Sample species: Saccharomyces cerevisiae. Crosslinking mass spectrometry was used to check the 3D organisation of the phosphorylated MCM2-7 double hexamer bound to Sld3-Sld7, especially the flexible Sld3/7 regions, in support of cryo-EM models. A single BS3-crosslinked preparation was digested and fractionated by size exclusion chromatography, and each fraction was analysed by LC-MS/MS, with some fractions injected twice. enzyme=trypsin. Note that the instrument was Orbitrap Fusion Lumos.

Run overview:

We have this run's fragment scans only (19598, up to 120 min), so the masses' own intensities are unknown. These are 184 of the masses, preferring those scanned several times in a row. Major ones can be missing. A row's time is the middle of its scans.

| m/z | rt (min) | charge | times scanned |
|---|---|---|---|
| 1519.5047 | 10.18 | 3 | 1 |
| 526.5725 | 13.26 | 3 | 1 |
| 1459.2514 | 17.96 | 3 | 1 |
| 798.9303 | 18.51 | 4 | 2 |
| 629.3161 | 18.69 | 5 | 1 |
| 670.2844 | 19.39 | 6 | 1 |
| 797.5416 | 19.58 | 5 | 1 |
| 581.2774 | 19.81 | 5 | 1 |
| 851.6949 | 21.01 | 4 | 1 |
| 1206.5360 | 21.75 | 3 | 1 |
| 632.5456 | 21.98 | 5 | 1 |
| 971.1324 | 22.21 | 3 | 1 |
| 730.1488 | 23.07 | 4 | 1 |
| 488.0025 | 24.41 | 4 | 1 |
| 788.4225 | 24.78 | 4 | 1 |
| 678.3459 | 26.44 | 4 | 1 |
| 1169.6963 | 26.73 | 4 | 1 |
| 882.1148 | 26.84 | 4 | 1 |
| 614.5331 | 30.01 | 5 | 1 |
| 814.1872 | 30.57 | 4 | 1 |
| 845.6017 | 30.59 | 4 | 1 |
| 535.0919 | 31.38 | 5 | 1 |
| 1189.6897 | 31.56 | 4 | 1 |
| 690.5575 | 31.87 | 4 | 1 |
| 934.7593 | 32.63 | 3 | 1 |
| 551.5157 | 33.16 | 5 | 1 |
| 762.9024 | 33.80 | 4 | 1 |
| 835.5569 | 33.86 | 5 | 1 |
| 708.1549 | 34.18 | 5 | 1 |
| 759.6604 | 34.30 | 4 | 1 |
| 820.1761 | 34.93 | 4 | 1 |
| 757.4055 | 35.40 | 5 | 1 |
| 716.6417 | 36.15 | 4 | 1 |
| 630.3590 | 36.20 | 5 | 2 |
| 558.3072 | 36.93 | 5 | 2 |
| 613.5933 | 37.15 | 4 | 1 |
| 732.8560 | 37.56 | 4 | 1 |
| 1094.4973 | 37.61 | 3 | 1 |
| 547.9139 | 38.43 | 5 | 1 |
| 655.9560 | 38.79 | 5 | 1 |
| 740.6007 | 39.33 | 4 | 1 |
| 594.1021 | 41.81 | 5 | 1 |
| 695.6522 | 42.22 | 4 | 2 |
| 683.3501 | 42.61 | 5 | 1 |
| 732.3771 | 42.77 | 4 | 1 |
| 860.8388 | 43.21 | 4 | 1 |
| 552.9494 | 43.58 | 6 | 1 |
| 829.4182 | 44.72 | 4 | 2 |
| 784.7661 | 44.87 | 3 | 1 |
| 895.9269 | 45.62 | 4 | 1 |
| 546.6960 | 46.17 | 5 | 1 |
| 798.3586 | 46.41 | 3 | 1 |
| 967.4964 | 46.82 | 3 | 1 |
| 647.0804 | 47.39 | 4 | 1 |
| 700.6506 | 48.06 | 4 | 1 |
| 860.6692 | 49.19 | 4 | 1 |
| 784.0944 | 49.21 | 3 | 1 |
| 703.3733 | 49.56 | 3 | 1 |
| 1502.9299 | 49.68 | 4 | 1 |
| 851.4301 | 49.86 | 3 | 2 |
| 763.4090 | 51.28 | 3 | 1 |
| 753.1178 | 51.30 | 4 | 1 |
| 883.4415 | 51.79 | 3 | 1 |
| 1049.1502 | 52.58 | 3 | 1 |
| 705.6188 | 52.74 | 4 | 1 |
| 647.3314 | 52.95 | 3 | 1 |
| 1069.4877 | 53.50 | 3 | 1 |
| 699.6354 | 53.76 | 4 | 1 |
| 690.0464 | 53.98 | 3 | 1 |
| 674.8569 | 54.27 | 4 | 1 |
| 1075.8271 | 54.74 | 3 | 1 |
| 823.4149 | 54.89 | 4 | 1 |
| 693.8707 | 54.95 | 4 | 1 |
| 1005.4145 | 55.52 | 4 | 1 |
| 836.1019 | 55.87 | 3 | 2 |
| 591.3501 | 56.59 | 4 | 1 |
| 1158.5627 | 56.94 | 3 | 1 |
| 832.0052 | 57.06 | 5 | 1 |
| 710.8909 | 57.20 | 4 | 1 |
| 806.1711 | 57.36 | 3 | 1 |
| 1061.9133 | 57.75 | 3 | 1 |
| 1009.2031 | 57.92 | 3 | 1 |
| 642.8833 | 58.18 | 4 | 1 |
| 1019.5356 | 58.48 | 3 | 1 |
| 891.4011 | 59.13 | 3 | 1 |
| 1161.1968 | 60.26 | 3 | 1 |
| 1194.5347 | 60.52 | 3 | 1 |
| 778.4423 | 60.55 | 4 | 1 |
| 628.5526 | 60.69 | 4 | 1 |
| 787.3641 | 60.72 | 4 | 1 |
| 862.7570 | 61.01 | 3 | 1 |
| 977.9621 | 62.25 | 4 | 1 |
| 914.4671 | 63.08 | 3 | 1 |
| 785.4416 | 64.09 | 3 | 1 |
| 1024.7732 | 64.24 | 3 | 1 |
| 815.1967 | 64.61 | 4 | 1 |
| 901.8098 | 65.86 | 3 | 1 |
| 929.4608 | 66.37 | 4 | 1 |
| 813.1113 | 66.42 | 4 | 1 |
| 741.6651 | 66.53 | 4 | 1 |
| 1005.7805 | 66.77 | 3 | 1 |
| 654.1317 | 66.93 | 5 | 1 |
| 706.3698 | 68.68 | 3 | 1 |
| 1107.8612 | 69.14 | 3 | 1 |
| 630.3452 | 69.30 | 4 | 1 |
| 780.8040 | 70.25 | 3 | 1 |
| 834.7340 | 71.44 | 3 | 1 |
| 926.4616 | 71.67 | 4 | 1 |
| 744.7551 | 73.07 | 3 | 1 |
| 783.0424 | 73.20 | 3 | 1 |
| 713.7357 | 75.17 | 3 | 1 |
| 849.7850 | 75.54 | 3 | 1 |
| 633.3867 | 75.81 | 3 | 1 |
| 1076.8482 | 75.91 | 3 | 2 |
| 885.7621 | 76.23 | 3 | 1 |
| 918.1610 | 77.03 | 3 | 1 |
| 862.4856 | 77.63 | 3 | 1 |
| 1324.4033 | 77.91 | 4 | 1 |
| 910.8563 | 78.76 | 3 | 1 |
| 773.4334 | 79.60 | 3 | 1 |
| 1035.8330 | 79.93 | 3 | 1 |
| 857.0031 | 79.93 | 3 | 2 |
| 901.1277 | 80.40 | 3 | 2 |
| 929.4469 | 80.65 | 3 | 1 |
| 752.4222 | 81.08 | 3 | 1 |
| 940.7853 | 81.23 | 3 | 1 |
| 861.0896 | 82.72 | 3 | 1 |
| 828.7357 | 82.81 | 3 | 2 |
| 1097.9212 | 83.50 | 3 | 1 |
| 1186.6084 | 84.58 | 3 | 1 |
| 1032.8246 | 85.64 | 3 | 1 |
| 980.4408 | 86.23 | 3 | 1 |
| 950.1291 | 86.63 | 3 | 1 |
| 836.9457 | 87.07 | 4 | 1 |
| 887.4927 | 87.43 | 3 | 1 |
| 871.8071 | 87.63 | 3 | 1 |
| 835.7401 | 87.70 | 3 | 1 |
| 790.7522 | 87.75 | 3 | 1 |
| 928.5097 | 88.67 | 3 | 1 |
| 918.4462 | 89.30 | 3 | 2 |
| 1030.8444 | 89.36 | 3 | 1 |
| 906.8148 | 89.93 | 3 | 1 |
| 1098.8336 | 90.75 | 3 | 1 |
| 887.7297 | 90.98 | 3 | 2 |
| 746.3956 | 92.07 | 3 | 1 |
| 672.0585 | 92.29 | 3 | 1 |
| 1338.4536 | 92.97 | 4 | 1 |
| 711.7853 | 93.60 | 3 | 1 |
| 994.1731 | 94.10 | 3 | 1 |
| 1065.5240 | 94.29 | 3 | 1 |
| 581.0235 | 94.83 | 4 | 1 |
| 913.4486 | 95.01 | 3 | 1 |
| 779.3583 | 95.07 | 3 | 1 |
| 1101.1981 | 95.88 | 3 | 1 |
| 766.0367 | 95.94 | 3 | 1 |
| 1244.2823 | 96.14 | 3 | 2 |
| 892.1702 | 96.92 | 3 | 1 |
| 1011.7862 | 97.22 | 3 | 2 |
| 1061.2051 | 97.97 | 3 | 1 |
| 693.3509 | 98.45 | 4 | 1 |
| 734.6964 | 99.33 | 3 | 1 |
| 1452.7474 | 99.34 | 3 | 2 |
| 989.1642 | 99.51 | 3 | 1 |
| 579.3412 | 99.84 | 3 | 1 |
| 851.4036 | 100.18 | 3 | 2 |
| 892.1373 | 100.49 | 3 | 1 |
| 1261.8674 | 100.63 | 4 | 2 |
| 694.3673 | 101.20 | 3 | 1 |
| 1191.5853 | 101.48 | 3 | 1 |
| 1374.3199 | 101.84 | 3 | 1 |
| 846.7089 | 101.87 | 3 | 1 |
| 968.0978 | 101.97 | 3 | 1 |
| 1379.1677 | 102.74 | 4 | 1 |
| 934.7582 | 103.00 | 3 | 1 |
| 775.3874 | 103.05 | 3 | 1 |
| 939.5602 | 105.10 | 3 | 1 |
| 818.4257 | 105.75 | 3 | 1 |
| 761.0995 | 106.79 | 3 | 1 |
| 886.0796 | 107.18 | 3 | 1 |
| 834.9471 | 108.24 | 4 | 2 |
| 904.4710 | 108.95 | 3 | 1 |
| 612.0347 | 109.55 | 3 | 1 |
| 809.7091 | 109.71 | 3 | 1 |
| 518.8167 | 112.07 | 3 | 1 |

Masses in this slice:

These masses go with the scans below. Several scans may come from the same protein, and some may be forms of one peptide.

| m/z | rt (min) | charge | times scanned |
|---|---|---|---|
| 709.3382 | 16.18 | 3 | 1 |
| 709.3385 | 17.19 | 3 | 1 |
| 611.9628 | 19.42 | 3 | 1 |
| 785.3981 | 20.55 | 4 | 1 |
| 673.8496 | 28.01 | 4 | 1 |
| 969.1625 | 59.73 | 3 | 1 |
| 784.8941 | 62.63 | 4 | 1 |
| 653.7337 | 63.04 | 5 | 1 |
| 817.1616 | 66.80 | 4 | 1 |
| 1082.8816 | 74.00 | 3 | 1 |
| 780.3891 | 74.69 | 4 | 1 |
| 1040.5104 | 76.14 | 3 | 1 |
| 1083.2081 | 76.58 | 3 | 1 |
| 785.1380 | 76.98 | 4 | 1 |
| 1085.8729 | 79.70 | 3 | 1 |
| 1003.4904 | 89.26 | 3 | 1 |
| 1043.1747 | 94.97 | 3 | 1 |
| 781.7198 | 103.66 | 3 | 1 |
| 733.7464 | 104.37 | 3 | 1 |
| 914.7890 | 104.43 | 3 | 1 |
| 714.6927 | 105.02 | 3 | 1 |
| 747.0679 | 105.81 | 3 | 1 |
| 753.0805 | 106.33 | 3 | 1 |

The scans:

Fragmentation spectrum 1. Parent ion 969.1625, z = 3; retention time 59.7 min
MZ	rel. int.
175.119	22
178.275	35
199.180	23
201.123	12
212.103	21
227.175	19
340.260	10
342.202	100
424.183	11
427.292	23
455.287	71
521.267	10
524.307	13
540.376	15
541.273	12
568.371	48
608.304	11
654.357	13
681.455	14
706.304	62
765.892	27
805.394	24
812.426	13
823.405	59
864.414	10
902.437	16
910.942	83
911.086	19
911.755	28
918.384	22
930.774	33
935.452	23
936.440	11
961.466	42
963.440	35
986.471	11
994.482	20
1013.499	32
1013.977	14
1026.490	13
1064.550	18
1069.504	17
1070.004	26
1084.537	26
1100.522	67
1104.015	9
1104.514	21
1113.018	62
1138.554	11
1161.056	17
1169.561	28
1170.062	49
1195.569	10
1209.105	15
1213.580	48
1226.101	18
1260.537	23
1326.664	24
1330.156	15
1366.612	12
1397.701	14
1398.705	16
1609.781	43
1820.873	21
Fragment ions:
* 199.180 = a2
* 201.123 = internal-LS
* 212.103 = internal-PN
* 227.175 = b2
* 340.260 = internal-ILL
* 342.202 = b3
* 424.183 = internal-PNPD
* 427.292 = a4
* 455.287 = b4
* 540.376 = a5
* 541.273 = y4
* 568.371 = b5
* 608.304 = internal-PNPDAI
* 654.357 = y5
* 681.455 = b6
* 805.394 = y15++
* 812.426 = y7
* 902.437 = y17-NH3++
* 910.942 = y17++
* 961.466 = y18++
* 1013.499 = y9
* 1069.504 = y20++
* 1070.004 = y20++ 13C
* 1084.537 = y10
* 1104.015 = y21-H2O++
* 1104.514 = y21-NH3++
* 1113.018 = y21++
* 1161.056 = y22-NH3++
* 1169.561 = y22++
* 1170.062 = y22++ 13C
* 1195.569 = y11-H2O
* 1213.580 = y11
* 1226.101 = y23++
* 1326.664 = y12
* 1397.701 = y13
* 1398.705 = y13 13C
* 1609.781 = y15
* 1820.873 = y17
Call: ILDILLSSETPNPDAIEASNGTIQEHK (0.99)
From: DNA replication regulator SLD3 (SLD3, P53135)

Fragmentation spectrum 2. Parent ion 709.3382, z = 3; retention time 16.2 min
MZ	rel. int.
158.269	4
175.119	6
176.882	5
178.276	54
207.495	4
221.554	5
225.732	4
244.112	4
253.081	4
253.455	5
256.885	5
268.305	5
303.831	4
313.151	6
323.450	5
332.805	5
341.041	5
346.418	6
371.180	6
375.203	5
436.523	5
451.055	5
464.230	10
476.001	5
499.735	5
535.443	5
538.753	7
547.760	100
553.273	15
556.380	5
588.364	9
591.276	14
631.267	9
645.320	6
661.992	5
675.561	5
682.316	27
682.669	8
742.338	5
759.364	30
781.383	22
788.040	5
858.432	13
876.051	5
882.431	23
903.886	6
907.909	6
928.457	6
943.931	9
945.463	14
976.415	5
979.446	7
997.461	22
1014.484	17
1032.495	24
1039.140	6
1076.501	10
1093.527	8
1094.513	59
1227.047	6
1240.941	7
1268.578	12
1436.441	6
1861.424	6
Fragment ions:
* 175.119 = y1
* 371.180 = b7-H2O++
* 464.230 = b9-H2O++
* 538.753 = y9-H2O++
* 547.760 = y9++
* 553.273 = y4
* 591.276 = y10++
* 645.320 = b6
* 682.316 = y5
* 742.338 = b7-NH3
* 759.364 = b7
* 781.383 = y6
* 858.432 = b8
* 882.431 = y7
* 945.463 = b9
* 979.446 = y8-H2O
* 997.461 = y8
* 1014.484 = b10-H2O
* 1032.495 = b10
* 1076.501 = y9-H2O
* 1094.513 = y9
* 1268.578 = y11
Call: KVNDSTNVSSPN(+0.98)TVETYNR (0.99)
From: DNA replication regulator SLD3 (SLD3, P53135)

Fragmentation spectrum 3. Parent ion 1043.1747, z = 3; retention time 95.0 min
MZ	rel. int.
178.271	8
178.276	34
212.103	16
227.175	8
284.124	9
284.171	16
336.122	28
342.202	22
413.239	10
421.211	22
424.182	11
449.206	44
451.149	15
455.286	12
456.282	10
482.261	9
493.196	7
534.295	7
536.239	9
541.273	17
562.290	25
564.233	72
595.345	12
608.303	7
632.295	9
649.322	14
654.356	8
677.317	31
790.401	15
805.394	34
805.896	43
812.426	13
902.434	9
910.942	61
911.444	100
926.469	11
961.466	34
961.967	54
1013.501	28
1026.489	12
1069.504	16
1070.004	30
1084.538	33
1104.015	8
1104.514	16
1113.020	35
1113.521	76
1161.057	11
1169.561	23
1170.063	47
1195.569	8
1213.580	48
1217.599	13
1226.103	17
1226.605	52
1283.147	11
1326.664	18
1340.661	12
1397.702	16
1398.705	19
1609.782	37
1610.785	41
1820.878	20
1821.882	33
Relative to scan 1, this peptide measures about 222.04 Da heavier. Recurring here: that scan's y15++, y17, y17++, y18++, y20++, y21++, y22++ and y23++. Moved by the same mass: that scan's b2 to 449.206 (b4 here), b3 to 564.233 (b5 here), b4 to 677.317 (b6 here), b5 to 790.401 (b7 here).
Fragment ions:
* 212.103 = internal-PN
* 227.175 = internal-IL
* 284.124 = internal-PDA
* 284.171 = y2
* 336.122 = b3
* 342.202 = internal-ILD
* 421.211 = a4
* 424.182 = internal-PNPD
* 449.206 = b4
* 455.286 = internal-ILDI
* 493.196 = internal-C(+47.98)ILD
* 536.239 = a5
* 541.273 = y4
* 564.233 = b5
* 608.303 = internal-PNPDAI
* 649.322 = a6
* 654.356 = y5
* 677.317 = b6
* 790.401 = b7
* 805.394 = y15++
* 805.896 = y15++ 13C
* 812.426 = y7
* 902.434 = y17-NH3++
* 910.942 = y17++
* 911.444 = y17++ 13C
* 926.469 = y8
* 961.466 = y18++
* 961.967 = y18++ 13C
* 1013.501 = y9
* 1069.504 = y20++
* 1070.004 = y20++ 13C
* 1084.538 = y10
* 1104.015 = y21-H2O++
* 1104.514 = y21-NH3++
* 1113.020 = y21++
* 1113.521 = y21++ 13C
* 1161.057 = y22-NH3++
* 1169.561 = y22++
* 1170.063 = y22++ 13C
* 1195.569 = y11-H2O
* 1213.580 = y11
* 1217.599 = y23-NH3++
* 1226.103 = y23++
* 1326.664 = y12
* 1397.702 = y13
* 1398.705 = y13 13C
* 1609.782 = y15
* 1610.785 = y15 13C
* 1820.878 = y17
* 1821.882 = y17 13C
Call: AC(+47.98)ILDILLSSETPNPDAIEASNGTIQEHK (0.85)
From: DNA replication regulator SLD3 (SLD3, P53135)

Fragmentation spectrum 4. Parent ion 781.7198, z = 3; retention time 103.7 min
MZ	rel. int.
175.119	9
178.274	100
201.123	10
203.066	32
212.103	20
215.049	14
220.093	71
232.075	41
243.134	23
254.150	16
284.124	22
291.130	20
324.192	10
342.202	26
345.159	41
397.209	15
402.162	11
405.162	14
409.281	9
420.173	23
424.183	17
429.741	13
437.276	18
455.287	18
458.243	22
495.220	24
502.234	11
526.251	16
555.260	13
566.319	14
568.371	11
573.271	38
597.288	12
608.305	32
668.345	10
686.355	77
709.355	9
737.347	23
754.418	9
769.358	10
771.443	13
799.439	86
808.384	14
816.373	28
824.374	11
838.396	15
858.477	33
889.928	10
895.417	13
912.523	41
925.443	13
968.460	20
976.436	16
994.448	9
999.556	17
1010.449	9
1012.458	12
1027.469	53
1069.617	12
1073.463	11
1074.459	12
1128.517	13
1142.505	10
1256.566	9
Fragment ions:
* 201.123 = internal-LS
* 203.066 = y2-NH3
* 212.103 = internal-PN
* 220.093 = y2
* 232.075 = b2
* 243.134 = internal-IE
* 284.124 = internal-PDA
* 291.130 = y3
* 342.202 = internal-ILD
* 345.159 = b3
* 397.209 = internal-PDAI
* 402.162 = y4-H2O
* 405.162 = internal-SSET
* 420.173 = y4
* 424.183 = internal-PNPD
* 455.287 = internal-ILDI
* 458.243 = b4
* 495.220 = internal-PNPDA
* 502.234 = internal-C(+57.02)ILD
* 526.251 = internal-PDAIE
* 555.260 = b5-H2O
* 573.271 = b5
* 597.288 = internal-PDAIEA
* 608.305 = internal-PNPDAI
* 668.345 = b6-H2O
* 686.355 = b6
* 771.443 = a7
* 799.439 = b7
* 816.373 = y8
* 912.523 = b8
* 999.556 = b9
* 1010.449 = y10-NH3
* 1027.469 = y10
* 1128.517 = y11
Call: AC(+57.02)ILDILLSSETPNPDAIEASN (0.99)
From: DNA replication regulator SLD3 (SLD3, P53135)

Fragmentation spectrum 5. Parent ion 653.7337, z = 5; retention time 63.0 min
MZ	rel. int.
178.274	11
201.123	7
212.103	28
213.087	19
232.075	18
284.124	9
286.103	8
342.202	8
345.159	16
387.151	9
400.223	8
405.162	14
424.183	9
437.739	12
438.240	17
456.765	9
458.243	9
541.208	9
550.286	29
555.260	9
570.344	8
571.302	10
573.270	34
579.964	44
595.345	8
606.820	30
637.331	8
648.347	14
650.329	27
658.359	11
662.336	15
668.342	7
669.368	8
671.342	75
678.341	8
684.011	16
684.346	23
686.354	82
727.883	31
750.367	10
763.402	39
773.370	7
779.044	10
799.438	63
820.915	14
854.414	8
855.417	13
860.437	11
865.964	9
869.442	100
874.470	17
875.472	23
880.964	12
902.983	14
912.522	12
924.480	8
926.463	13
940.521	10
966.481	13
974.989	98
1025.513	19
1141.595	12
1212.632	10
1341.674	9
Against scan 4, this peptide measures about 921.49 Da heavier. Recurring here: scan 4's b2, b3, b4, b5, b6, b7 and b8. Shifted by that mass: scan 4's y2 to 1141.595 (y10 here), y3 to 1212.632 (y11 here), y4 to 1341.674 (y12 here).
Fragment ions:
* 201.123 = internal-LS
* 212.103 = internal-PN
* 213.087 = internal-PD
* 232.075 = b2
* 284.124 = internal-PDA
* 342.202 = internal-ILD
* 345.159 = b3
* 405.162 = internal-SSET
* 424.183 = internal-PNPD
* 458.243 = b4
* 555.260 = b5-H2O
* 571.302 = y10++
* 573.270 = b5
* 579.964 = y16+++
* 606.820 = y11++
* 650.329 = y18+++
* 658.359 = a6
* 662.336 = y12-H2O++
* 668.342 = b6-H2O
* 669.368 = y5
* 671.342 = y12++
* 684.011 = y19+++
* 684.346 = y19+++ 13C
* 686.354 = b6
* 727.883 = y13++
* 763.402 = y14++
* 799.438 = b7
* 820.915 = y15++
* 860.437 = y24+++
* 869.442 = y16++
* 912.522 = b8
* 926.463 = y17++
* 940.521 = y8
* 966.481 = y18-NH3++
* 974.989 = y18++
* 1025.513 = y19++
* 1141.595 = y10
* 1212.632 = y11
* 1341.674 = y12
Call: AC(+57.02)ILDILLSSETPNPDAIEASNGTIQEHKK (0.99)
From: DNA replication regulator SLD3 (SLD3, P53135)

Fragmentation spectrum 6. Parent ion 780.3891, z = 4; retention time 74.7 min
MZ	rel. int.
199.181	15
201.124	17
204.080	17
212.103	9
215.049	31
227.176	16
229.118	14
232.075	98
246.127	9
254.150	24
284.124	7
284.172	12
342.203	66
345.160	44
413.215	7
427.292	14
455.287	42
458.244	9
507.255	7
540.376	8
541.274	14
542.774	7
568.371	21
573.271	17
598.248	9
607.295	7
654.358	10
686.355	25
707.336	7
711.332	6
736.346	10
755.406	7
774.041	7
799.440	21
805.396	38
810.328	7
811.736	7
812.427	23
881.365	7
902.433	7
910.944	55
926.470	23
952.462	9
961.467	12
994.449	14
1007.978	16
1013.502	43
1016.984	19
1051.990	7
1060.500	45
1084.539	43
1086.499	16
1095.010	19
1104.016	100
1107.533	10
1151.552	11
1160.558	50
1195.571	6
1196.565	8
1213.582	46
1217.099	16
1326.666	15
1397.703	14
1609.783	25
Compared with scan 3, this peptide measures about 8.97 Da lighter. Recurring here: scan 3's y9, y10, y11, y12, y13, y15, y15++ and y17++.
Fragment ions:
* 199.181 = internal-IL-CO
* 201.124 = internal-LS
* 204.080 = a2
* 212.103 = internal-PN
* 227.176 = internal-IL
* 229.118 = internal-LD
* 232.075 = b2
* 284.124 = internal-PDA
* 284.172 = y2
* 342.203 = internal-ILD
* 345.160 = b3
* 413.215 = y3
* 427.292 = internal-ILLS
* 455.287 = internal-ILDI
* 458.244 = b4
* 507.255 = y9++
* 541.274 = y4
* 542.774 = y10++
* 573.271 = b5
* 607.295 = y11++
* 654.358 = y5
* 686.355 = b6
* 707.336 = y20+++
* 736.346 = y21+++
* 755.406 = y6
* 774.041 = y22+++
* 799.440 = b7
* 805.396 = y15++
* 811.736 = y23+++
* 812.427 = y7
* 902.433 = y17-NH3++
* 910.944 = y17++
* 926.470 = y8
* 952.462 = y18++
* 1007.978 = y19-H2O++
* 1013.502 = y9
* 1016.984 = y19++
* 1051.990 = y20-NH3++
* 1060.500 = y20++
* 1084.539 = y10
* 1095.010 = y21-H2O++
* 1104.016 = y21++
* 1151.552 = y22-H2O++
* 1160.558 = y22++
* 1195.571 = y11-H2O
* 1196.565 = y11-NH3
* 1213.582 = y11
* 1217.099 = y23++
* 1326.666 = y12
* 1397.703 = y13
* 1609.783 = y15
Call: AC(+57.02)ILDILLSSET(-18.01)PNPDAIEASNGTIQEHK (0.60) / AC(+57.02)ILDILLSSE(-18.01)TPNPDAIEASNGTIQEHK (0.25)
From: DNA replication regulator SLD3 (SLD3, P53135)

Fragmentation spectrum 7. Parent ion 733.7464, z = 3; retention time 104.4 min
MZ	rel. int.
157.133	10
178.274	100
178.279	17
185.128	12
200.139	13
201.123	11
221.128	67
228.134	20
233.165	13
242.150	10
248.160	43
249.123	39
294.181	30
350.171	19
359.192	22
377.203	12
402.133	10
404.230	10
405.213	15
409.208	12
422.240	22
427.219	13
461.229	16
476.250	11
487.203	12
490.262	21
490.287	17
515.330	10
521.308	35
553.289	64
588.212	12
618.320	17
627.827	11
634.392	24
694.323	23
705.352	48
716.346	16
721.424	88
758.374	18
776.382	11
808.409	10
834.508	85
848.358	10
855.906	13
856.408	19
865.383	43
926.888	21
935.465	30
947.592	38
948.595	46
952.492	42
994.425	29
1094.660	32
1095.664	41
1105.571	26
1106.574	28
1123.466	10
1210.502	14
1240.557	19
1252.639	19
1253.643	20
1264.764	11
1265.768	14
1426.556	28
Fragment ions:
* 157.133 = a2
* 185.128 = b2
* 294.181 = y2
* 404.230 = y3-H2O
* 405.213 = y3-NH3
* 422.240 = y3
* 476.250 = b4
* 521.308 = y4
* 553.289 = b9++
* 634.392 = y5
* 694.323 = b6
* 721.424 = y6
* 834.508 = y7
* 935.465 = b8
* 947.592 = y8
* 948.595 = y8 13C
* 1094.660 = y9
* 1095.664 = y9 13C
* 1105.571 = b9
* 1106.574 = b9 13C
* 1252.639 = b10
* 1253.643 = b10 13C
* 1264.764 = y10
* 1265.768 = y10 13C
Call: IAYQAM(+15.99)LQK(+42.01)FLLSIVQFK (0.90)
From: DNA replication regulator SLD3 (SLD3, P53135)

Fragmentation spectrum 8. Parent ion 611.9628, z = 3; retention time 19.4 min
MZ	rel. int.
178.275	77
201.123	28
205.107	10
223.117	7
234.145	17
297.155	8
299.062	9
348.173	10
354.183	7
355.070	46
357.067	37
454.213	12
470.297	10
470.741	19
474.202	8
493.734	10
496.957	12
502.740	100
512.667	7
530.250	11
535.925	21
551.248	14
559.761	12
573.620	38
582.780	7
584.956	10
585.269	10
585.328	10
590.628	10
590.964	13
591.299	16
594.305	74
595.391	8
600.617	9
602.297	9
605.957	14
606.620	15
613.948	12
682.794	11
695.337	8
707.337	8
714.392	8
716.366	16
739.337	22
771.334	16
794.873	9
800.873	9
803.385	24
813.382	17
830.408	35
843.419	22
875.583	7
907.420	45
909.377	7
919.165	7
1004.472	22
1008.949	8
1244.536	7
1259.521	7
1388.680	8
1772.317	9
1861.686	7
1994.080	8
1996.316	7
Fragment ions:
* 201.123 = a2
* 234.145 = y2
* 348.173 = y6++
* 454.213 = y8++
* 470.297 = b4
* 470.741 = y9-CH4SO++
* 474.202 = internal-LDMN
* 493.734 = y9-H2O++
* 502.740 = y9++
* 535.925 = y14+++
* 551.248 = y10-NH3++
* 559.761 = y10++
* 573.620 = y15+++
* 585.269 = internal-PPDM(+15.99)K
* 585.328 = b5
* 590.628 = prec-CH4SO+++
* 590.964 = prec-CH4SO+++ 13C
* 591.299 = prec-CH4SO+++ 13C2
* 605.957 = prec-H2O+++
* 682.794 = y12++
* 695.337 = y6
* 707.337 = y13-CH4SO++
* 716.366 = b6
* 739.337 = y13++
* 794.873 = y14-NH3++
* 800.873 = b14++
* 803.385 = y14++
* 813.382 = b7-NH3
* 830.408 = b7
* 843.419 = y8-CH4SO
* 907.420 = y8
* 1004.472 = y9
Call: DLKLDMNPPDM(+15.99)KGESK (0.99)
From: DNA replication regulator SLD3 (SLD3, P53135)

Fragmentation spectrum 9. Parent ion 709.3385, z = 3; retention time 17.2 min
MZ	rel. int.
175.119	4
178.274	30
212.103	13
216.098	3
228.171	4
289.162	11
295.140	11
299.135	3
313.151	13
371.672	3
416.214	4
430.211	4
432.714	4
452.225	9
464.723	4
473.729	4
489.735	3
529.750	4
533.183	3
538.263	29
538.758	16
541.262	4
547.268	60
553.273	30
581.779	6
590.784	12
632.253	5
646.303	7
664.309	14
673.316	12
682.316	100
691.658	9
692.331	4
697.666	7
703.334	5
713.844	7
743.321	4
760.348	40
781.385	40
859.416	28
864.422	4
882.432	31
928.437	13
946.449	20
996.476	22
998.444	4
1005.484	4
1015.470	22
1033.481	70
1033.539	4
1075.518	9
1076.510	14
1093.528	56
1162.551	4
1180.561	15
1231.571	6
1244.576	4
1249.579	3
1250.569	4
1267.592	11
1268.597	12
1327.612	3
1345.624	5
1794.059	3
The same precursor as scan 2. A modification may sit on another residue here, which would move the fragments between the two sites. The peaks in common include that scan's y1, y4, y5, y6 and y7.
Fragment ions:
* 175.119 = y1
* 212.103 = internal-PN
* 216.098 = internal-TN
* 228.171 = b2
* 289.162 = y2
* 295.140 = internal-PNT-H2O
* 299.135 = internal-SPN
* 313.151 = internal-PNT
* 371.672 = b7-H2O++
* 430.211 = b8++
* 432.714 = y7-H2O++
* 452.225 = y3
* 464.723 = b9-H2O++
* 473.729 = b9++
* 489.735 = y8-H2O++
* 538.263 = y9-H2O++
* 538.758 = y9-NH3++
* 541.262 = internal-PNTVE
* 547.268 = y9++
* 553.273 = y4
* 581.779 = y10-H2O++
* 590.784 = y10++
* 646.303 = b6
* 664.309 = y5-H2O
* 673.316 = b13++
* 682.316 = y5
* 703.334 = prec-H2O+++
* 713.844 = b14-H2O++
* 743.321 = b7-NH3
* 760.348 = b7
* 781.385 = y6
* 859.416 = b8
* 864.422 = y7-H2O
* 882.432 = y7
* 928.437 = b9-H2O
* 946.449 = b9
* 996.476 = y8
* 1005.484 = a10
* 1015.470 = b10-H2O
* 1033.481 = b10
* 1075.518 = y9-H2O
* 1076.510 = y9-NH3
* 1093.528 = y9
* 1162.551 = y10-H2O
* 1180.561 = y10
* 1244.576 = b12
* 1249.579 = y11-H2O
* 1250.569 = y11-NH3
* 1267.592 = y11
* 1268.597 = y11 13C
* 1327.612 = b13-H2O
* 1345.624 = b13
Call: KVN(+0.98)DSTNVSSPNTVETYNR (0.90)
From: DNA replication regulator SLD3 (SLD3, P53135)

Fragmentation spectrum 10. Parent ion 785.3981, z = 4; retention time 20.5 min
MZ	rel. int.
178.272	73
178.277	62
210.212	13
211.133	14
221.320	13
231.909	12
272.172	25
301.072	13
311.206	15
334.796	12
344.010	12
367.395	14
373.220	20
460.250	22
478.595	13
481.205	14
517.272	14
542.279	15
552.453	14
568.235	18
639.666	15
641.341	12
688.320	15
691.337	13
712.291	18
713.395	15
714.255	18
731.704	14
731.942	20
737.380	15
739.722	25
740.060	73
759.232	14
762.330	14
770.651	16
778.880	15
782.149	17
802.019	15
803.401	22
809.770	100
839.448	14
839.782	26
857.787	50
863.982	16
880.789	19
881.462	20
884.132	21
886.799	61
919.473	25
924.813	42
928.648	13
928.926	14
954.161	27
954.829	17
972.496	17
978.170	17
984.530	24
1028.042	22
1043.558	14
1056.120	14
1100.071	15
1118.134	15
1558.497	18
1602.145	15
Fragment ions: none made
Call: unassigned

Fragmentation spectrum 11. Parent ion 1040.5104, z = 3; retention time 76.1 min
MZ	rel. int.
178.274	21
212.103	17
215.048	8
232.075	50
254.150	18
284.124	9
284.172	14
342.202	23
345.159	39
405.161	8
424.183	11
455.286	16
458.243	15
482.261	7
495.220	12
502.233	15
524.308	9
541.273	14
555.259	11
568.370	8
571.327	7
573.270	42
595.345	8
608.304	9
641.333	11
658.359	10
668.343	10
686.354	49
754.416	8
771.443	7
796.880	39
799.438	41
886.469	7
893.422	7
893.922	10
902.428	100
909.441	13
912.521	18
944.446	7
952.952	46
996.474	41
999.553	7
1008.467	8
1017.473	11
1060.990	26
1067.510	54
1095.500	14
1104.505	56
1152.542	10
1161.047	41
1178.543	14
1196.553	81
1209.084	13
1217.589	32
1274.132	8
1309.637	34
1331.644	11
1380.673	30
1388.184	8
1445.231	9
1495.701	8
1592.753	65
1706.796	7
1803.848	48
Against scan 5, this peptide measures about 145.12 Da lighter. Recurring here: scan 5's b2, b3, b4, b5, b6, b7 and b8. Shifted by that mass, divided by the ion's charge: that scan's y10 to 996.474 (y9 here), y11 to 1067.510 (y10 here), y12 to 1196.553 (y11 here), y16++ to 796.880 (y15++ here), y18++ to 902.428 (y17++ here).
Fragment ions:
* 212.103 = internal-PN
* 232.075 = b2
* 284.124 = internal-PDA
* 284.172 = y2
* 342.202 = internal-ILD
* 345.159 = b3
* 405.161 = internal-SSET
* 424.183 = internal-PNPD
* 455.286 = internal-ILDI
* 458.243 = b4
* 495.220 = internal-PNPDA
* 502.233 = internal-C(+57.02)ILD
* 541.273 = y4
* 555.259 = b5-H2O
* 573.270 = b5
* 608.304 = internal-PNPDAI
* 658.359 = a6
* 668.343 = b6-H2O
* 686.354 = b6
* 771.443 = a7
* 796.880 = y15++
* 799.438 = b7
* 893.422 = y17-H2O++
* 893.922 = y17-NH3++
* 902.428 = y17++
* 909.441 = y8
* 912.521 = b8
* 944.446 = y18-NH3++
* 952.952 = y18++
* 996.474 = y9
* 999.553 = b9
* 1008.467 = y19-H2O++
* 1017.473 = y19++
* 1060.990 = y20++
* 1067.510 = y10
* 1095.500 = y21-H2O++
* 1104.505 = y21++
* 1152.542 = y22-NH3++
* 1161.047 = y22++
* 1178.543 = y11-H2O
* 1196.553 = y11
* 1209.084 = y23-NH3++
* 1217.589 = y23++
* 1274.132 = y24++
* 1309.637 = y12
* 1331.644 = y25++
* 1380.673 = y13
* 1388.184 = y26++
* 1495.701 = y14
* 1592.753 = y15
* 1706.796 = y16
* 1803.848 = y17
Call: AC(+57.02)ILDILLSSETPNPDAIEASN(-17.03)GTIQEHK (0.70)
From: DNA replication regulator SLD3 (SLD3, P53135), if the peptide is right

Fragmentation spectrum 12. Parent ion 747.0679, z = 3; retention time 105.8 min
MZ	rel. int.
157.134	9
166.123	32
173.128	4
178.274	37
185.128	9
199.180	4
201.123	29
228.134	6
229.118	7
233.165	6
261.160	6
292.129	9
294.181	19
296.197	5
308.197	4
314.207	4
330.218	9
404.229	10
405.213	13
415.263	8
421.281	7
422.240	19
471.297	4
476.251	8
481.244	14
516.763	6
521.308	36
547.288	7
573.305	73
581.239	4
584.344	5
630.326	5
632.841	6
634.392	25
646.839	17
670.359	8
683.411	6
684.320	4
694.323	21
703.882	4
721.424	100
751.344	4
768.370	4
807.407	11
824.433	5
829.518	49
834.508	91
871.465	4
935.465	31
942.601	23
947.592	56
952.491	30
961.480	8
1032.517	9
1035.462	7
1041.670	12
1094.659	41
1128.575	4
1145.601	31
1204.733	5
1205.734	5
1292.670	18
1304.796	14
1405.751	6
Fragment ions:
* 157.134 = a2
* 173.128 = internal-LS-CO
* 185.128 = b2
* 201.123 = internal-LS
* 228.134 = internal-VQ
* 261.160 = y4++
* 294.181 = y2
* 296.197 = internal-LLS-H2O
* 314.207 = internal-LLS
* 404.229 = y3-H2O
* 405.213 = y3-NH3
* 422.240 = y3
* 521.308 = y4
* 634.392 = y5
* 721.424 = y6
* 834.508 = y7
* 947.592 = y8
* 1094.659 = y9
* 1205.734 = y10-NH3
Call: IAY(+79.97)QAM(+15.99)LQKFLLSIVQFK as its M+2 isotope (0.99)
From: DNA replication regulator SLD3 (SLD3, P53135)

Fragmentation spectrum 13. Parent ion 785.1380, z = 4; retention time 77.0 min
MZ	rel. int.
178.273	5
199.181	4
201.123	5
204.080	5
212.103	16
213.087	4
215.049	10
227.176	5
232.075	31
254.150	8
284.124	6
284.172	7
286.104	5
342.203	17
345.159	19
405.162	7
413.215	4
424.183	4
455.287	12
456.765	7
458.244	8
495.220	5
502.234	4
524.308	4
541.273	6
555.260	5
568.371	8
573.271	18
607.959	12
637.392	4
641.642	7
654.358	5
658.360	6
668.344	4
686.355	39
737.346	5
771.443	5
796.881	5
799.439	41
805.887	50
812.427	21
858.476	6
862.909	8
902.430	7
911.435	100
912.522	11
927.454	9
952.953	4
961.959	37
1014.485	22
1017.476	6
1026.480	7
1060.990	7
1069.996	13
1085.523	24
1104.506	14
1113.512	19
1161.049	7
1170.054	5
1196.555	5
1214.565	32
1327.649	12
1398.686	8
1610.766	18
Relative to scan 3, the neutral mass is about 10.02 Da heavier. Shared peaks include that scan's y2, y4, y5 and y7.
Fragment ions:
* 199.181 = internal-IL-CO
* 201.123 = internal-LS
* 204.080 = a2
* 212.103 = internal-PN
* 213.087 = internal-PD
* 227.176 = internal-IL
* 232.075 = b2
* 284.124 = internal-PDA
* 284.172 = y2
* 342.203 = internal-ILD
* 345.159 = b3
* 405.162 = internal-SSET
* 413.215 = y3
* 424.183 = internal-PNPD
* 455.287 = internal-ILDI
* 458.244 = b4
* 495.220 = internal-PNPDA
* 502.234 = internal-C(+57.02)ILD
* 541.273 = y4
* 555.260 = b5-H2O
* 573.271 = b5
* 607.959 = y17+++
* 641.642 = y18+++
* 654.358 = y5
* 658.360 = a6
* 668.344 = b6-H2O
* 686.355 = b6
* 771.443 = a7
* 796.881 = y15-H2O++
* 799.439 = b7
* 805.887 = y15++
* 812.427 = y7
* 862.909 = y16++
* 902.430 = y17-H2O++
* 911.435 = y17++
* 912.522 = b8
* 927.454 = y8
* 952.953 = y18-H2O++
* 961.959 = y18++
* 1014.485 = y9
* 1017.476 = y19-H2O++
* 1026.480 = y19++
* 1060.990 = y20-H2O++
* 1069.996 = y20++
* 1085.523 = y10
* 1104.506 = y21-H2O++
* 1113.512 = y21++
* 1161.049 = y22-H2O++
* 1170.054 = y22++
* 1196.555 = y11-H2O
* 1214.565 = y11
* 1327.649 = y12
* 1398.686 = y13
* 1610.766 = y15
Call: AC(+57.02)ILDILLSSETPNPDAIEASN(+0.98)GTIQEHK (0.99)
From: DNA replication regulator SLD3 (SLD3, P53135)

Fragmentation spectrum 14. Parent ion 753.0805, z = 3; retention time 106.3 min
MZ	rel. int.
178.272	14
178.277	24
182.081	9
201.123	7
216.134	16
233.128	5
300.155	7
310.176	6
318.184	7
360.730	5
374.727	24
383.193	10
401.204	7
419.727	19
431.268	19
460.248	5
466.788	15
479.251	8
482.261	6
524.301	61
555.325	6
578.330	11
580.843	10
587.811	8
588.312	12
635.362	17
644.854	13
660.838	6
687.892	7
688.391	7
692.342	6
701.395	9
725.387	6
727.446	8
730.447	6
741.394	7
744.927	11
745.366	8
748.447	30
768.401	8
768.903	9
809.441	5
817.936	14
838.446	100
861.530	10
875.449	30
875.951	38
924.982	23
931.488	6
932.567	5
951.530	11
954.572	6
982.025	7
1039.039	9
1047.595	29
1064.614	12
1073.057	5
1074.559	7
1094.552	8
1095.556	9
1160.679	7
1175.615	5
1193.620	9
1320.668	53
Fragment ions:
* 216.134 = y3++
* 383.193 = b4-H2O
* 401.204 = b4
* 419.727 = y6++
* 482.261 = b5-H2O
* 524.301 = y8-NH3++
* 578.330 = y4
* 692.342 = internal-PYFNK(+42.01)
* 741.394 = y5
* 838.446 = y6
* 931.488 = b9
* 951.530 = y7
* 1047.595 = y8-NH3
* 1064.614 = y8
* 1094.552 = b10
* 1095.556 = b10 13C
* 1175.615 = b11-H2O
* 1193.620 = b11
Call: EASLVGFINYVLIPYFNK(+42.01)K (0.65) / EASLVGFINYVLIPYFNKK(+42.01) (0.20)
From: DNA replication regulator SLD3 (SLD3, P53135)

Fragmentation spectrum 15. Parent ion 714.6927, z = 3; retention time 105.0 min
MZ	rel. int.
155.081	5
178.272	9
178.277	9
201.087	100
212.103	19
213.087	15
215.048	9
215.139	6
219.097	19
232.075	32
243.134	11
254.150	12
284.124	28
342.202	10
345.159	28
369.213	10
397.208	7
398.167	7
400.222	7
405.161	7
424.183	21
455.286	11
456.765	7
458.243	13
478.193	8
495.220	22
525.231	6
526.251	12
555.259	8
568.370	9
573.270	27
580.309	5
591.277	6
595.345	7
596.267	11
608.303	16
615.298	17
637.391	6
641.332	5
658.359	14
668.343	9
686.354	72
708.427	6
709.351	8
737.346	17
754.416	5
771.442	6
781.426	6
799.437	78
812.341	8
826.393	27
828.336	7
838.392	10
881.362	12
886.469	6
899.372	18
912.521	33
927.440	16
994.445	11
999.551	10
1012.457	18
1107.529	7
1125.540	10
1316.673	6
Relative to scan 4, the neutral mass is about 201.08 Da lighter. The peaks in common include that scan's b2, b3, b4, b5, b6, b7, b8 and b9. Shifted by that mass: that scan's y4 to 219.097 (y2 here), y8 to 615.298 (y6 here), y10 to 826.393 (y8 here), y11 to 927.440 (y9 here).
Fragment ions:
* 201.087 = y2-H2O
* 212.103 = internal-PN
* 213.087 = internal-PD
* 215.139 = internal-IE-CO
* 219.097 = y2
* 232.075 = b2
* 243.134 = internal-IE
* 284.124 = internal-PDA
* 342.202 = internal-ILD
* 345.159 = b3
* 397.208 = internal-PDAI
* 398.167 = internal-NPDA
* 405.161 = internal-SSET
* 424.183 = internal-PNPD
* 455.286 = internal-ILDI
* 458.243 = b4
* 495.220 = internal-PNPDA
* 526.251 = internal-PDAIE
* 555.259 = b5-H2O
* 573.270 = b5
* 608.303 = internal-PNPDAI
* 615.298 = y6
* 658.359 = a6
* 668.343 = b6-H2O
* 686.354 = b6
* 771.442 = a7
* 781.426 = b7-H2O
* 799.437 = b7
* 826.393 = y8
* 912.521 = b8
* 927.440 = y9
* 999.551 = b9
* 1316.673 = b12
Call: AC(+57.02)ILDILLSSETPNPDAIEA (0.99)
From: DNA replication regulator SLD3 (SLD3, P53135)

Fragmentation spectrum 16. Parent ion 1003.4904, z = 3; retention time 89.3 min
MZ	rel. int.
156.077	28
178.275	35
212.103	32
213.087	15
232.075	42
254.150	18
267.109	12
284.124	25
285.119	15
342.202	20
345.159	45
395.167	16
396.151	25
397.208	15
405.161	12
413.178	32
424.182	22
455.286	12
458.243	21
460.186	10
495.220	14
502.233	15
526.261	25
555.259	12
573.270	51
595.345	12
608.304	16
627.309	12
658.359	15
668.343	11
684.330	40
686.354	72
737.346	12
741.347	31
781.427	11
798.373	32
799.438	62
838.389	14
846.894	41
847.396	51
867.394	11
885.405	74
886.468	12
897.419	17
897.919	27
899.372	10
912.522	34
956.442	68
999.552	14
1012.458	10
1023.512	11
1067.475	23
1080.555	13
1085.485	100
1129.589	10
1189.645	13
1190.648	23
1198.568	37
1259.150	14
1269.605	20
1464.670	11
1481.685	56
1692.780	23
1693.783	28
Compared with scan 5, this peptide measures about 256.18 Da lighter. The peaks in common include scan 5's b2, b3, b4, b5, b6, b7 and b8. Moved by the same mass: scan 5's y5 to 413.178 (y3 here), y8 to 684.330 (y6 here), y10 to 885.405 (y8 here), y11 to 956.442 (y9 here), y12 to 1085.485 (y10 here).
Fragment ions:
* 156.077 = y1
* 212.103 = internal-PN
* 213.087 = internal-PD
* 232.075 = b2
* 267.109 = y2-H2O
* 284.124 = internal-PDA
* 285.119 = y2
* 342.202 = internal-ILD
* 345.159 = b3
* 395.167 = y3-H2O
* 396.151 = y3-NH3
* 397.208 = internal-PDAI
* 405.161 = internal-SSET
* 413.178 = y3
* 424.182 = internal-PNPD
* 455.286 = internal-ILDI
* 458.243 = b4
* 495.220 = internal-PNPDA
* 502.233 = internal-C(+57.02)ILD
* 526.261 = y4
* 555.259 = b5-H2O
* 573.270 = b5
* 608.304 = internal-PNPDAI
* 627.309 = y5
* 658.359 = a6
* 668.343 = b6-H2O
* 684.330 = y6
* 686.354 = b6
* 741.347 = y14++
* 781.427 = b7-H2O
* 798.373 = y7
* 799.438 = b7
* 846.894 = y16++
* 847.396 = y16++ 13C
* 867.394 = y8-H2O
* 885.405 = y8
* 897.419 = y17++
* 897.919 = y17++ 13C
* 912.522 = b8
* 956.442 = y9
* 999.552 = b9
* 1067.475 = y10-H2O
* 1085.485 = y10
* 1198.568 = y11
* 1269.605 = y12
* 1464.670 = y14-NH3
* 1481.685 = y14
* 1692.780 = y16
* 1693.783 = y16 13C
Call: AC(+57.02)ILDILLSSETPNPDAIEASNGTIQEH (0.99)
From: DNA replication regulator SLD3 (SLD3, P53135)

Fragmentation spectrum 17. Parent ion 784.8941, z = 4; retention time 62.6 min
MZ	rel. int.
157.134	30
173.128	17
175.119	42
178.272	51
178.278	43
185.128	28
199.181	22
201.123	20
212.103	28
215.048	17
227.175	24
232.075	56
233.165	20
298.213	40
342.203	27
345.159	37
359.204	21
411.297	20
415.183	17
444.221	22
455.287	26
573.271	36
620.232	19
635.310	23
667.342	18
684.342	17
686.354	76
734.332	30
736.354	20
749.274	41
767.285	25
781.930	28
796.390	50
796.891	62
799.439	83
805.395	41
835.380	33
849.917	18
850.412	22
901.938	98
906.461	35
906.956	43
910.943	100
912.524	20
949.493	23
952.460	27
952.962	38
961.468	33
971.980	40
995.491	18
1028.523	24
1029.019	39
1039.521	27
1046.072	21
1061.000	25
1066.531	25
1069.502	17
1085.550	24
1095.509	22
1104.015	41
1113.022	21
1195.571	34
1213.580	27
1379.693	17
Against scan 13, the neutral mass is about 0.98 Da lighter. The peaks in common include that scan's b2, b3, b5, b6, b7 and b8. Moved by the same mass, divided by the ion's charge: scan 13's y11 to 1213.580, y15++ to 805.395, y17++ to 910.943, y18++ to 961.468, y20++ to 1069.502.
Fragment ions:
* 157.134 = internal-AI-CO
* 173.128 = internal-LS-CO
* 185.128 = internal-AI
* 199.181 = internal-IL-CO
* 201.123 = internal-LS
* 212.103 = internal-PN
* 227.175 = internal-IL
* 232.075 = b2
* 342.203 = internal-ILD
* 345.159 = b3
* 415.183 = internal-SETP
* 455.287 = internal-ILDI
* 573.271 = b5
* 686.354 = b6
* 796.390 = y15-H2O++
* 796.891 = y15-H2O++ 13C
* 799.439 = b7
* 805.395 = y15++
* 901.938 = y17-H2O++
* 910.943 = y17++
* 912.524 = b8
* 952.460 = y18-H2O++
* 952.962 = y18-NH3++
* 961.468 = y18++
* 995.491 = y9-H2O
* 1061.000 = y20-NH3++
* 1066.531 = y10-H2O
* 1069.502 = y20++
* 1104.015 = y21-H2O++
* 1113.022 = y21++
* 1195.571 = y11-H2O
* 1213.580 = y11
* 1379.693 = y13-H2O
Call: AC(+57.02)ILDILLSSETPNPDAIEASNGTIQEHK (0.90)
From: DNA replication regulator SLD3 (SLD3, P53135)

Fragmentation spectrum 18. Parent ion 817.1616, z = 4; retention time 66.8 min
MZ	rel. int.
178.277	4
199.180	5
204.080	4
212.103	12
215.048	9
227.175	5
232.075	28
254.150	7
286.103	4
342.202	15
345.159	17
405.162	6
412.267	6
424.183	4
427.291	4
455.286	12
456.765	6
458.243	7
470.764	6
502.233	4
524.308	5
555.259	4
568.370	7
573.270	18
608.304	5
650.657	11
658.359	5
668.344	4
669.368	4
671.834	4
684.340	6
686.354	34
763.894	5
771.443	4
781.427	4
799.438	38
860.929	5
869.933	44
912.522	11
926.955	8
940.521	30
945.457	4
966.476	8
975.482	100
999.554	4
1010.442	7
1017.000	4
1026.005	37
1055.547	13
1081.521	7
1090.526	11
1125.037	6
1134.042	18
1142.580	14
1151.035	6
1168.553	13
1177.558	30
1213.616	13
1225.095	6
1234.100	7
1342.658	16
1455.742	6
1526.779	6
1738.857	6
Relative to scan 5, the neutral mass is about 0.99 Da heavier. The peaks in common include scan 5's b3, b4, b5, b6, b7, b8, y5 and y8. Moved by the same mass, divided by the ion's charge: scan 5's y10 to 1142.580, y11 to 1213.616, y12 to 1342.658, y12++ to 671.834, y14++ to 763.894.
Fragment ions:
* 199.180 = internal-IL-CO
* 204.080 = a2
* 212.103 = internal-PN
* 227.175 = internal-IL
* 232.075 = b2
* 342.202 = internal-ILD
* 345.159 = b3
* 405.162 = internal-SSET
* 412.267 = y3
* 424.183 = internal-PNPD
* 427.291 = internal-ILLS
* 455.286 = internal-ILDI
* 458.243 = b4
* 470.764 = y8++
* 502.233 = internal-C(+57.02)ILD
* 555.259 = b5-H2O
* 573.270 = b5
* 608.304 = internal-PNPDAI
* 650.657 = y18+++
* 658.359 = a6
* 668.344 = b6-H2O
* 669.368 = y5
* 671.834 = y12++
* 684.340 = y19+++
* 686.354 = b6
* 763.894 = y14++
* 771.443 = a7
* 781.427 = b7-H2O
* 799.438 = b7
* 860.929 = y16-H2O++
* 869.933 = y16++
* 912.522 = b8
* 926.955 = y17++
* 940.521 = y8
* 966.476 = y18-H2O++
* 975.482 = y18++
* 999.554 = b9
* 1017.000 = y19-H2O++
* 1026.005 = y19++
* 1055.547 = y9
* 1081.521 = y20-H2O++
* 1090.526 = y20++
* 1125.037 = y21-H2O++
* 1134.042 = y21++
* 1142.580 = y10
* 1168.553 = y22-H2O++
* 1177.558 = y22++
* 1213.616 = y11
* 1225.095 = y23-H2O++
* 1234.100 = y23++
* 1342.658 = y12
* 1455.742 = y13
* 1526.779 = y14
* 1738.857 = y16
Call: AC(+57.02)ILDILLSSETPNPDAIEASN(+0.98)GTIQEHKK (0.99)
From: DNA replication regulator SLD3 (SLD3, P53135)

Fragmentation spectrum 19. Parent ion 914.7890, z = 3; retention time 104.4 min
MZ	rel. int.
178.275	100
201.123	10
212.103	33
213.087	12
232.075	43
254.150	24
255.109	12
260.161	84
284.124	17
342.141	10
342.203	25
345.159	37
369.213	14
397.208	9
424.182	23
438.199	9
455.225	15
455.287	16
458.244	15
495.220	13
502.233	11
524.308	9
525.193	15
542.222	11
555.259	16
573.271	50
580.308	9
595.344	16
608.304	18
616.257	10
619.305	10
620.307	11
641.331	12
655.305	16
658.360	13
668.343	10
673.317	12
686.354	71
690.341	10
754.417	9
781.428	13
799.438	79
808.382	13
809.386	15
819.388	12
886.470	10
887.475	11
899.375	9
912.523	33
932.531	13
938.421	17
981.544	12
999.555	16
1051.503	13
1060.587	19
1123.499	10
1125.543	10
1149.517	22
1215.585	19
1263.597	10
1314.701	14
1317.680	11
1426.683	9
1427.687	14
Relative to scan 16, this peptide measures about 266.10 Da lighter. Recurring here: that scan's b2, b3, b4, b5, b6, b7, b8 and b9. Shifted by that mass: scan 16's y4 to 260.161 (y2 here), y8 to 619.305 (y6 here), y9 to 690.341 (y7 here), y10 to 819.388 (y8 here), y14 to 1215.585 (y12 here).
Fragment ions:
* 201.123 = internal-LS
* 212.103 = internal-PN
* 213.087 = internal-PD
* 232.075 = b2
* 260.161 = y2
* 284.124 = internal-PDA
* 342.203 = internal-ILD
* 345.159 = b3
* 397.208 = internal-PDAI
* 424.182 = internal-PNPD
* 455.287 = internal-ILDI
* 458.244 = b4
* 495.220 = internal-PNPDA
* 502.233 = internal-C(+57.02)ILD
* 555.259 = b5-H2O
* 573.271 = b5
* 608.304 = internal-PNPDAI
* 619.305 = y6
* 658.360 = a6
* 668.343 = b6-H2O
* 673.317 = y7-NH3
* 686.354 = b6
* 690.341 = y7
* 781.428 = b7-H2O
* 799.438 = b7
* 819.388 = y8
* 912.523 = b8
* 981.544 = b9-H2O
* 999.555 = b9
* 1215.585 = y12
* 1426.683 = y14
* 1427.687 = y14 13C
Call: AC(+57.02)ILDILLSSETPNPDAIEASNGTIQ (0.99)
From: DNA replication regulator SLD3 (SLD3, P53135)

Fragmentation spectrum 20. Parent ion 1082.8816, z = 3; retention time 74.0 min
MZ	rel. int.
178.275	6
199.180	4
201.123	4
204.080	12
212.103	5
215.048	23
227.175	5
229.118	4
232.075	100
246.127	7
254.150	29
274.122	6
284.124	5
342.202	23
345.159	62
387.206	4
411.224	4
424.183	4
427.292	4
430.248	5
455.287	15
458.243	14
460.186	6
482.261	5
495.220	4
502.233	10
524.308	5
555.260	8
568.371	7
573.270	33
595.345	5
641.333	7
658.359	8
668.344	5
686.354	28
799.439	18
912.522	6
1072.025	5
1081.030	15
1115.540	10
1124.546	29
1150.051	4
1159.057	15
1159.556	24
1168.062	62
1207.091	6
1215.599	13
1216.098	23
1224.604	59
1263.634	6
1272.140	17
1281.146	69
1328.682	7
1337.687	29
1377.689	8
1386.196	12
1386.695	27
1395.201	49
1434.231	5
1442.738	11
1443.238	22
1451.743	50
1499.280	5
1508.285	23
Fragment ions: none made
Call: no confident match

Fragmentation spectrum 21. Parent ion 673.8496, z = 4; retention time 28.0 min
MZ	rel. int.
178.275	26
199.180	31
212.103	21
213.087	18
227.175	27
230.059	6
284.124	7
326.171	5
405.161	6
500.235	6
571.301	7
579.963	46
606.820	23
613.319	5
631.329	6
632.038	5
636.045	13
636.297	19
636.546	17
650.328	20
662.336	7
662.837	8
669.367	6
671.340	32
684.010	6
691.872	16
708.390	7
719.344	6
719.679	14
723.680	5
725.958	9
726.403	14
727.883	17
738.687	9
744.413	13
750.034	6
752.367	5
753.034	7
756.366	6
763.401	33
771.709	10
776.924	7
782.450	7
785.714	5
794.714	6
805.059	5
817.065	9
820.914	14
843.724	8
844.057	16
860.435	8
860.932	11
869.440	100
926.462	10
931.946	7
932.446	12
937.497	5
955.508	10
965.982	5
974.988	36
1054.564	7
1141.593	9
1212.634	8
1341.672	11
Against scan 5, this peptide measures about 572.26 Da lighter. The peaks in common include that scan's y15++, y16++, y16+++, y17++, y18++, y18+++, y19+++ and y24+++. Moved by the same mass: that scan's b7 to 227.175 (b2 here).
Fragment ions:
* 199.180 = a2
* 212.103 = internal-PN
* 213.087 = internal-PD
* 227.175 = b2
* 284.124 = internal-PDA
* 405.161 = internal-SSET
* 571.301 = y10++
* 579.963 = y16+++
* 606.820 = y11++
* 650.328 = y18+++
* 662.336 = y12-H2O++
* 662.837 = y12-H2O++ 13C
* 669.367 = y5
* 671.340 = y12++
* 684.010 = y19+++
* 726.403 = b7-H2O
* 727.883 = y13++
* 744.413 = b7
* 763.401 = y14++
* 782.450 = y6
* 820.914 = y15++
* 860.435 = y24+++
* 860.932 = y16-NH3++
* 869.440 = y16++
* 926.462 = y17++
* 937.497 = b9-H2O
* 955.508 = b9
* 965.982 = y18-H2O++
* 974.988 = y18++
* 1054.564 = y9
* 1141.593 = y10
* 1212.634 = y11
* 1341.672 = y12
Call: ILLSSETPNPDAIEASNGTIQEHKK (0.99)
From: DNA replication regulator SLD3 (SLD3, P53135)

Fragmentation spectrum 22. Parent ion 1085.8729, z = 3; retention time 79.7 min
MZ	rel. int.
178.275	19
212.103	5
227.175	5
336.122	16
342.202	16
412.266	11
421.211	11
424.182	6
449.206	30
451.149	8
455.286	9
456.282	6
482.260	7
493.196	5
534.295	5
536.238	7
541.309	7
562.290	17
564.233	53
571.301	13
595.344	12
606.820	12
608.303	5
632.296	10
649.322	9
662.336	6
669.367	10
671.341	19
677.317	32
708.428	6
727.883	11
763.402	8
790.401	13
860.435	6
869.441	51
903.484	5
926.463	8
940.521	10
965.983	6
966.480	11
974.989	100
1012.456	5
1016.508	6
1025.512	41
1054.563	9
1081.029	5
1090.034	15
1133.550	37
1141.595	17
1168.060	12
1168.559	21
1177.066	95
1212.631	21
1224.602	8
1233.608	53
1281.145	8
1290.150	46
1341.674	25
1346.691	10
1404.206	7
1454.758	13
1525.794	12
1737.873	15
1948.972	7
Relative to scan 5, the neutral mass is about 9.04 Da lighter. Recurring here: scan 5's y12, y12++, y13++, y14++, y16++, y17++, y18++ and y19++. Shifted by that mass: that scan's b3 to 336.122, b4 to 449.206, b5 to 564.233, b6 to 677.317, b7 to 790.401.
Fragment ions:
* 212.103 = internal-PN
* 227.175 = internal-IL
* 336.122 = b3
* 342.202 = internal-ILD
* 412.266 = y3
* 421.211 = a4
* 424.182 = internal-PNPD
* 449.206 = b4
* 455.286 = internal-ILDI
* 493.196 = internal-C(+47.98)ILD
* 536.238 = a5
* 541.309 = y4
* 562.290 = y10-H2O++
* 564.233 = b5
* 571.301 = y10++
* 606.820 = y11++
* 608.303 = internal-PNPDAI
* 649.322 = a6
* 662.336 = y12-H2O++
* 669.367 = y5
* 671.341 = y12++
* 677.317 = b6
* 727.883 = y13++
* 763.402 = y14++
* 790.401 = b7
* 860.435 = y16-H2O++
* 869.441 = y16++
* 903.484 = b8
* 926.463 = y17++
* 940.521 = y8
* 965.983 = y18-H2O++
* 966.480 = y18-NH3++
* 974.989 = y18++
* 1016.508 = y19-H2O++
* 1025.512 = y19++
* 1054.563 = y9
* 1081.029 = y20-H2O++
* 1090.034 = y20++
* 1133.550 = y21++
* 1141.595 = y10
* 1168.060 = y22-H2O++
* 1168.559 = y22-NH3++
* 1177.066 = y22++
* 1212.631 = y11
* 1224.602 = y23-H2O++
* 1233.608 = y23++
* 1281.145 = y24-H2O++
* 1290.150 = y24++
* 1341.674 = y12
* 1346.691 = y25++
* 1404.206 = y26++
* 1454.758 = y13
* 1525.794 = y14
* 1737.873 = y16
* 1948.972 = y18
Call: AC(+47.98)ILDILLSSETPNPDAIEASNGTIQEHKK (0.85)
From: DNA replication regulator SLD3 (SLD3, P53135)

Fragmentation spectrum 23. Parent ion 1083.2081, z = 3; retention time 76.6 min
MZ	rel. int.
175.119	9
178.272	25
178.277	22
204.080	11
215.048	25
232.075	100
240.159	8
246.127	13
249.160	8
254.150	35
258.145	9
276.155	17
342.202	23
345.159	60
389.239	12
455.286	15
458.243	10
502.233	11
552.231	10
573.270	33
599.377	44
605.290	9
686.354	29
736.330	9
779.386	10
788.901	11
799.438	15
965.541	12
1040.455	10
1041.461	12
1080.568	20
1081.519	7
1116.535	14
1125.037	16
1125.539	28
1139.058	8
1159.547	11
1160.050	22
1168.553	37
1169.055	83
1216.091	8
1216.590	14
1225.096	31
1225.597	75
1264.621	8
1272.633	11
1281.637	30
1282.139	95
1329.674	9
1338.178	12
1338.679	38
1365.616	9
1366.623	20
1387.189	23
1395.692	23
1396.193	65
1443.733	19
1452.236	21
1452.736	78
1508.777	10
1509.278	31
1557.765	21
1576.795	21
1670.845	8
Fragment ions: none made
Call: no reliable match

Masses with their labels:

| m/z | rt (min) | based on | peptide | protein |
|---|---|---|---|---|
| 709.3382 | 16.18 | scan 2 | KVNDSTNVSSPN(+0.98)TVETYNR | SLD3 |
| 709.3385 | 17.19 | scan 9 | KVN(+0.98)DSTNVSSPNTVETYNR | SLD3 |
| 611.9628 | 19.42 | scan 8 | DLKLDMNPPDM(+15.99)KGESK | SLD3 |
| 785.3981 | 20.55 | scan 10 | unassigned | - |
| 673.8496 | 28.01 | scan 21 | ILLSSETPNPDAIEASNGTIQEHKK | SLD3 |
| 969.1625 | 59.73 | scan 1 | ILDILLSSETPNPDAIEASNGTIQEHK | SLD3 |
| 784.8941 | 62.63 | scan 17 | AC(+57.02)ILDILLSSETPNPDAIEASNGTIQEHK | SLD3 |
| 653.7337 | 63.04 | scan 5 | AC(+57.02)ILDILLSSETPNPDAIEASNGTIQEHKK | SLD3 |
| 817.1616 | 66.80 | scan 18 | AC(+57.02)ILDILLSSETPNPDAIEASN(+0.98)GTIQEHKK | SLD3 |
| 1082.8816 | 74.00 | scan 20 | unassigned | - |
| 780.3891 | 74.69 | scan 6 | AC(+57.02)ILDILLSSET(-18.01)PNPDAIEASNGTIQEHK (site uncertain) | SLD3 |
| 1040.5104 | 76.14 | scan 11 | AC(+57.02)ILDILLSSETPNPDAIEASN(-17.03)GTIQEHK (uncertain) | SLD3, if the peptide is right |
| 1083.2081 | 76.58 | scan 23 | unassigned | - |
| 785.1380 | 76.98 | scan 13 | AC(+57.02)ILDILLSSETPNPDAIEASN(+0.98)GTIQEHK | SLD3 |
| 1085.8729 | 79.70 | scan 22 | AC(+47.98)ILDILLSSETPNPDAIEASNGTIQEHKK | SLD3 |
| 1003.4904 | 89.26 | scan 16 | AC(+57.02)ILDILLSSETPNPDAIEASNGTIQEH | SLD3 |
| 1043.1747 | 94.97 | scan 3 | AC(+47.98)ILDILLSSETPNPDAIEASNGTIQEHK | SLD3 |
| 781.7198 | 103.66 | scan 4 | AC(+57.02)ILDILLSSETPNPDAIEASN | SLD3 |
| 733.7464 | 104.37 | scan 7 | IAYQAM(+15.99)LQK(+42.01)FLLSIVQFK | SLD3 |
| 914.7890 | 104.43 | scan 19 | AC(+57.02)ILDILLSSETPNPDAIEASNGTIQ | SLD3 |
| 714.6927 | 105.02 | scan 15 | AC(+57.02)ILDILLSSETPNPDAIEA | SLD3 |
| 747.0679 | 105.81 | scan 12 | IAY(+79.97)QAM(+15.99)LQKFLLSIVQFK as its M+2 isotope | SLD3 |
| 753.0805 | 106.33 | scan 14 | EASLVGFINYVLIPYFNK(+42.01)K (site uncertain) | SLD3 |

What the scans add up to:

- Scans 1, 2, 3, 4, 5, 6, 7, 8, 9, 12, 13, 14, 15, 16, 17, 18, 19, 21 and 22: 12 peptides of DNA replication regulator SLD3 (SLD3, P53135). These scans cover residues 134-149, 202-219, 350-379, 387-405 and 430-448 of its 668 residues. Scan 11 may belong here too.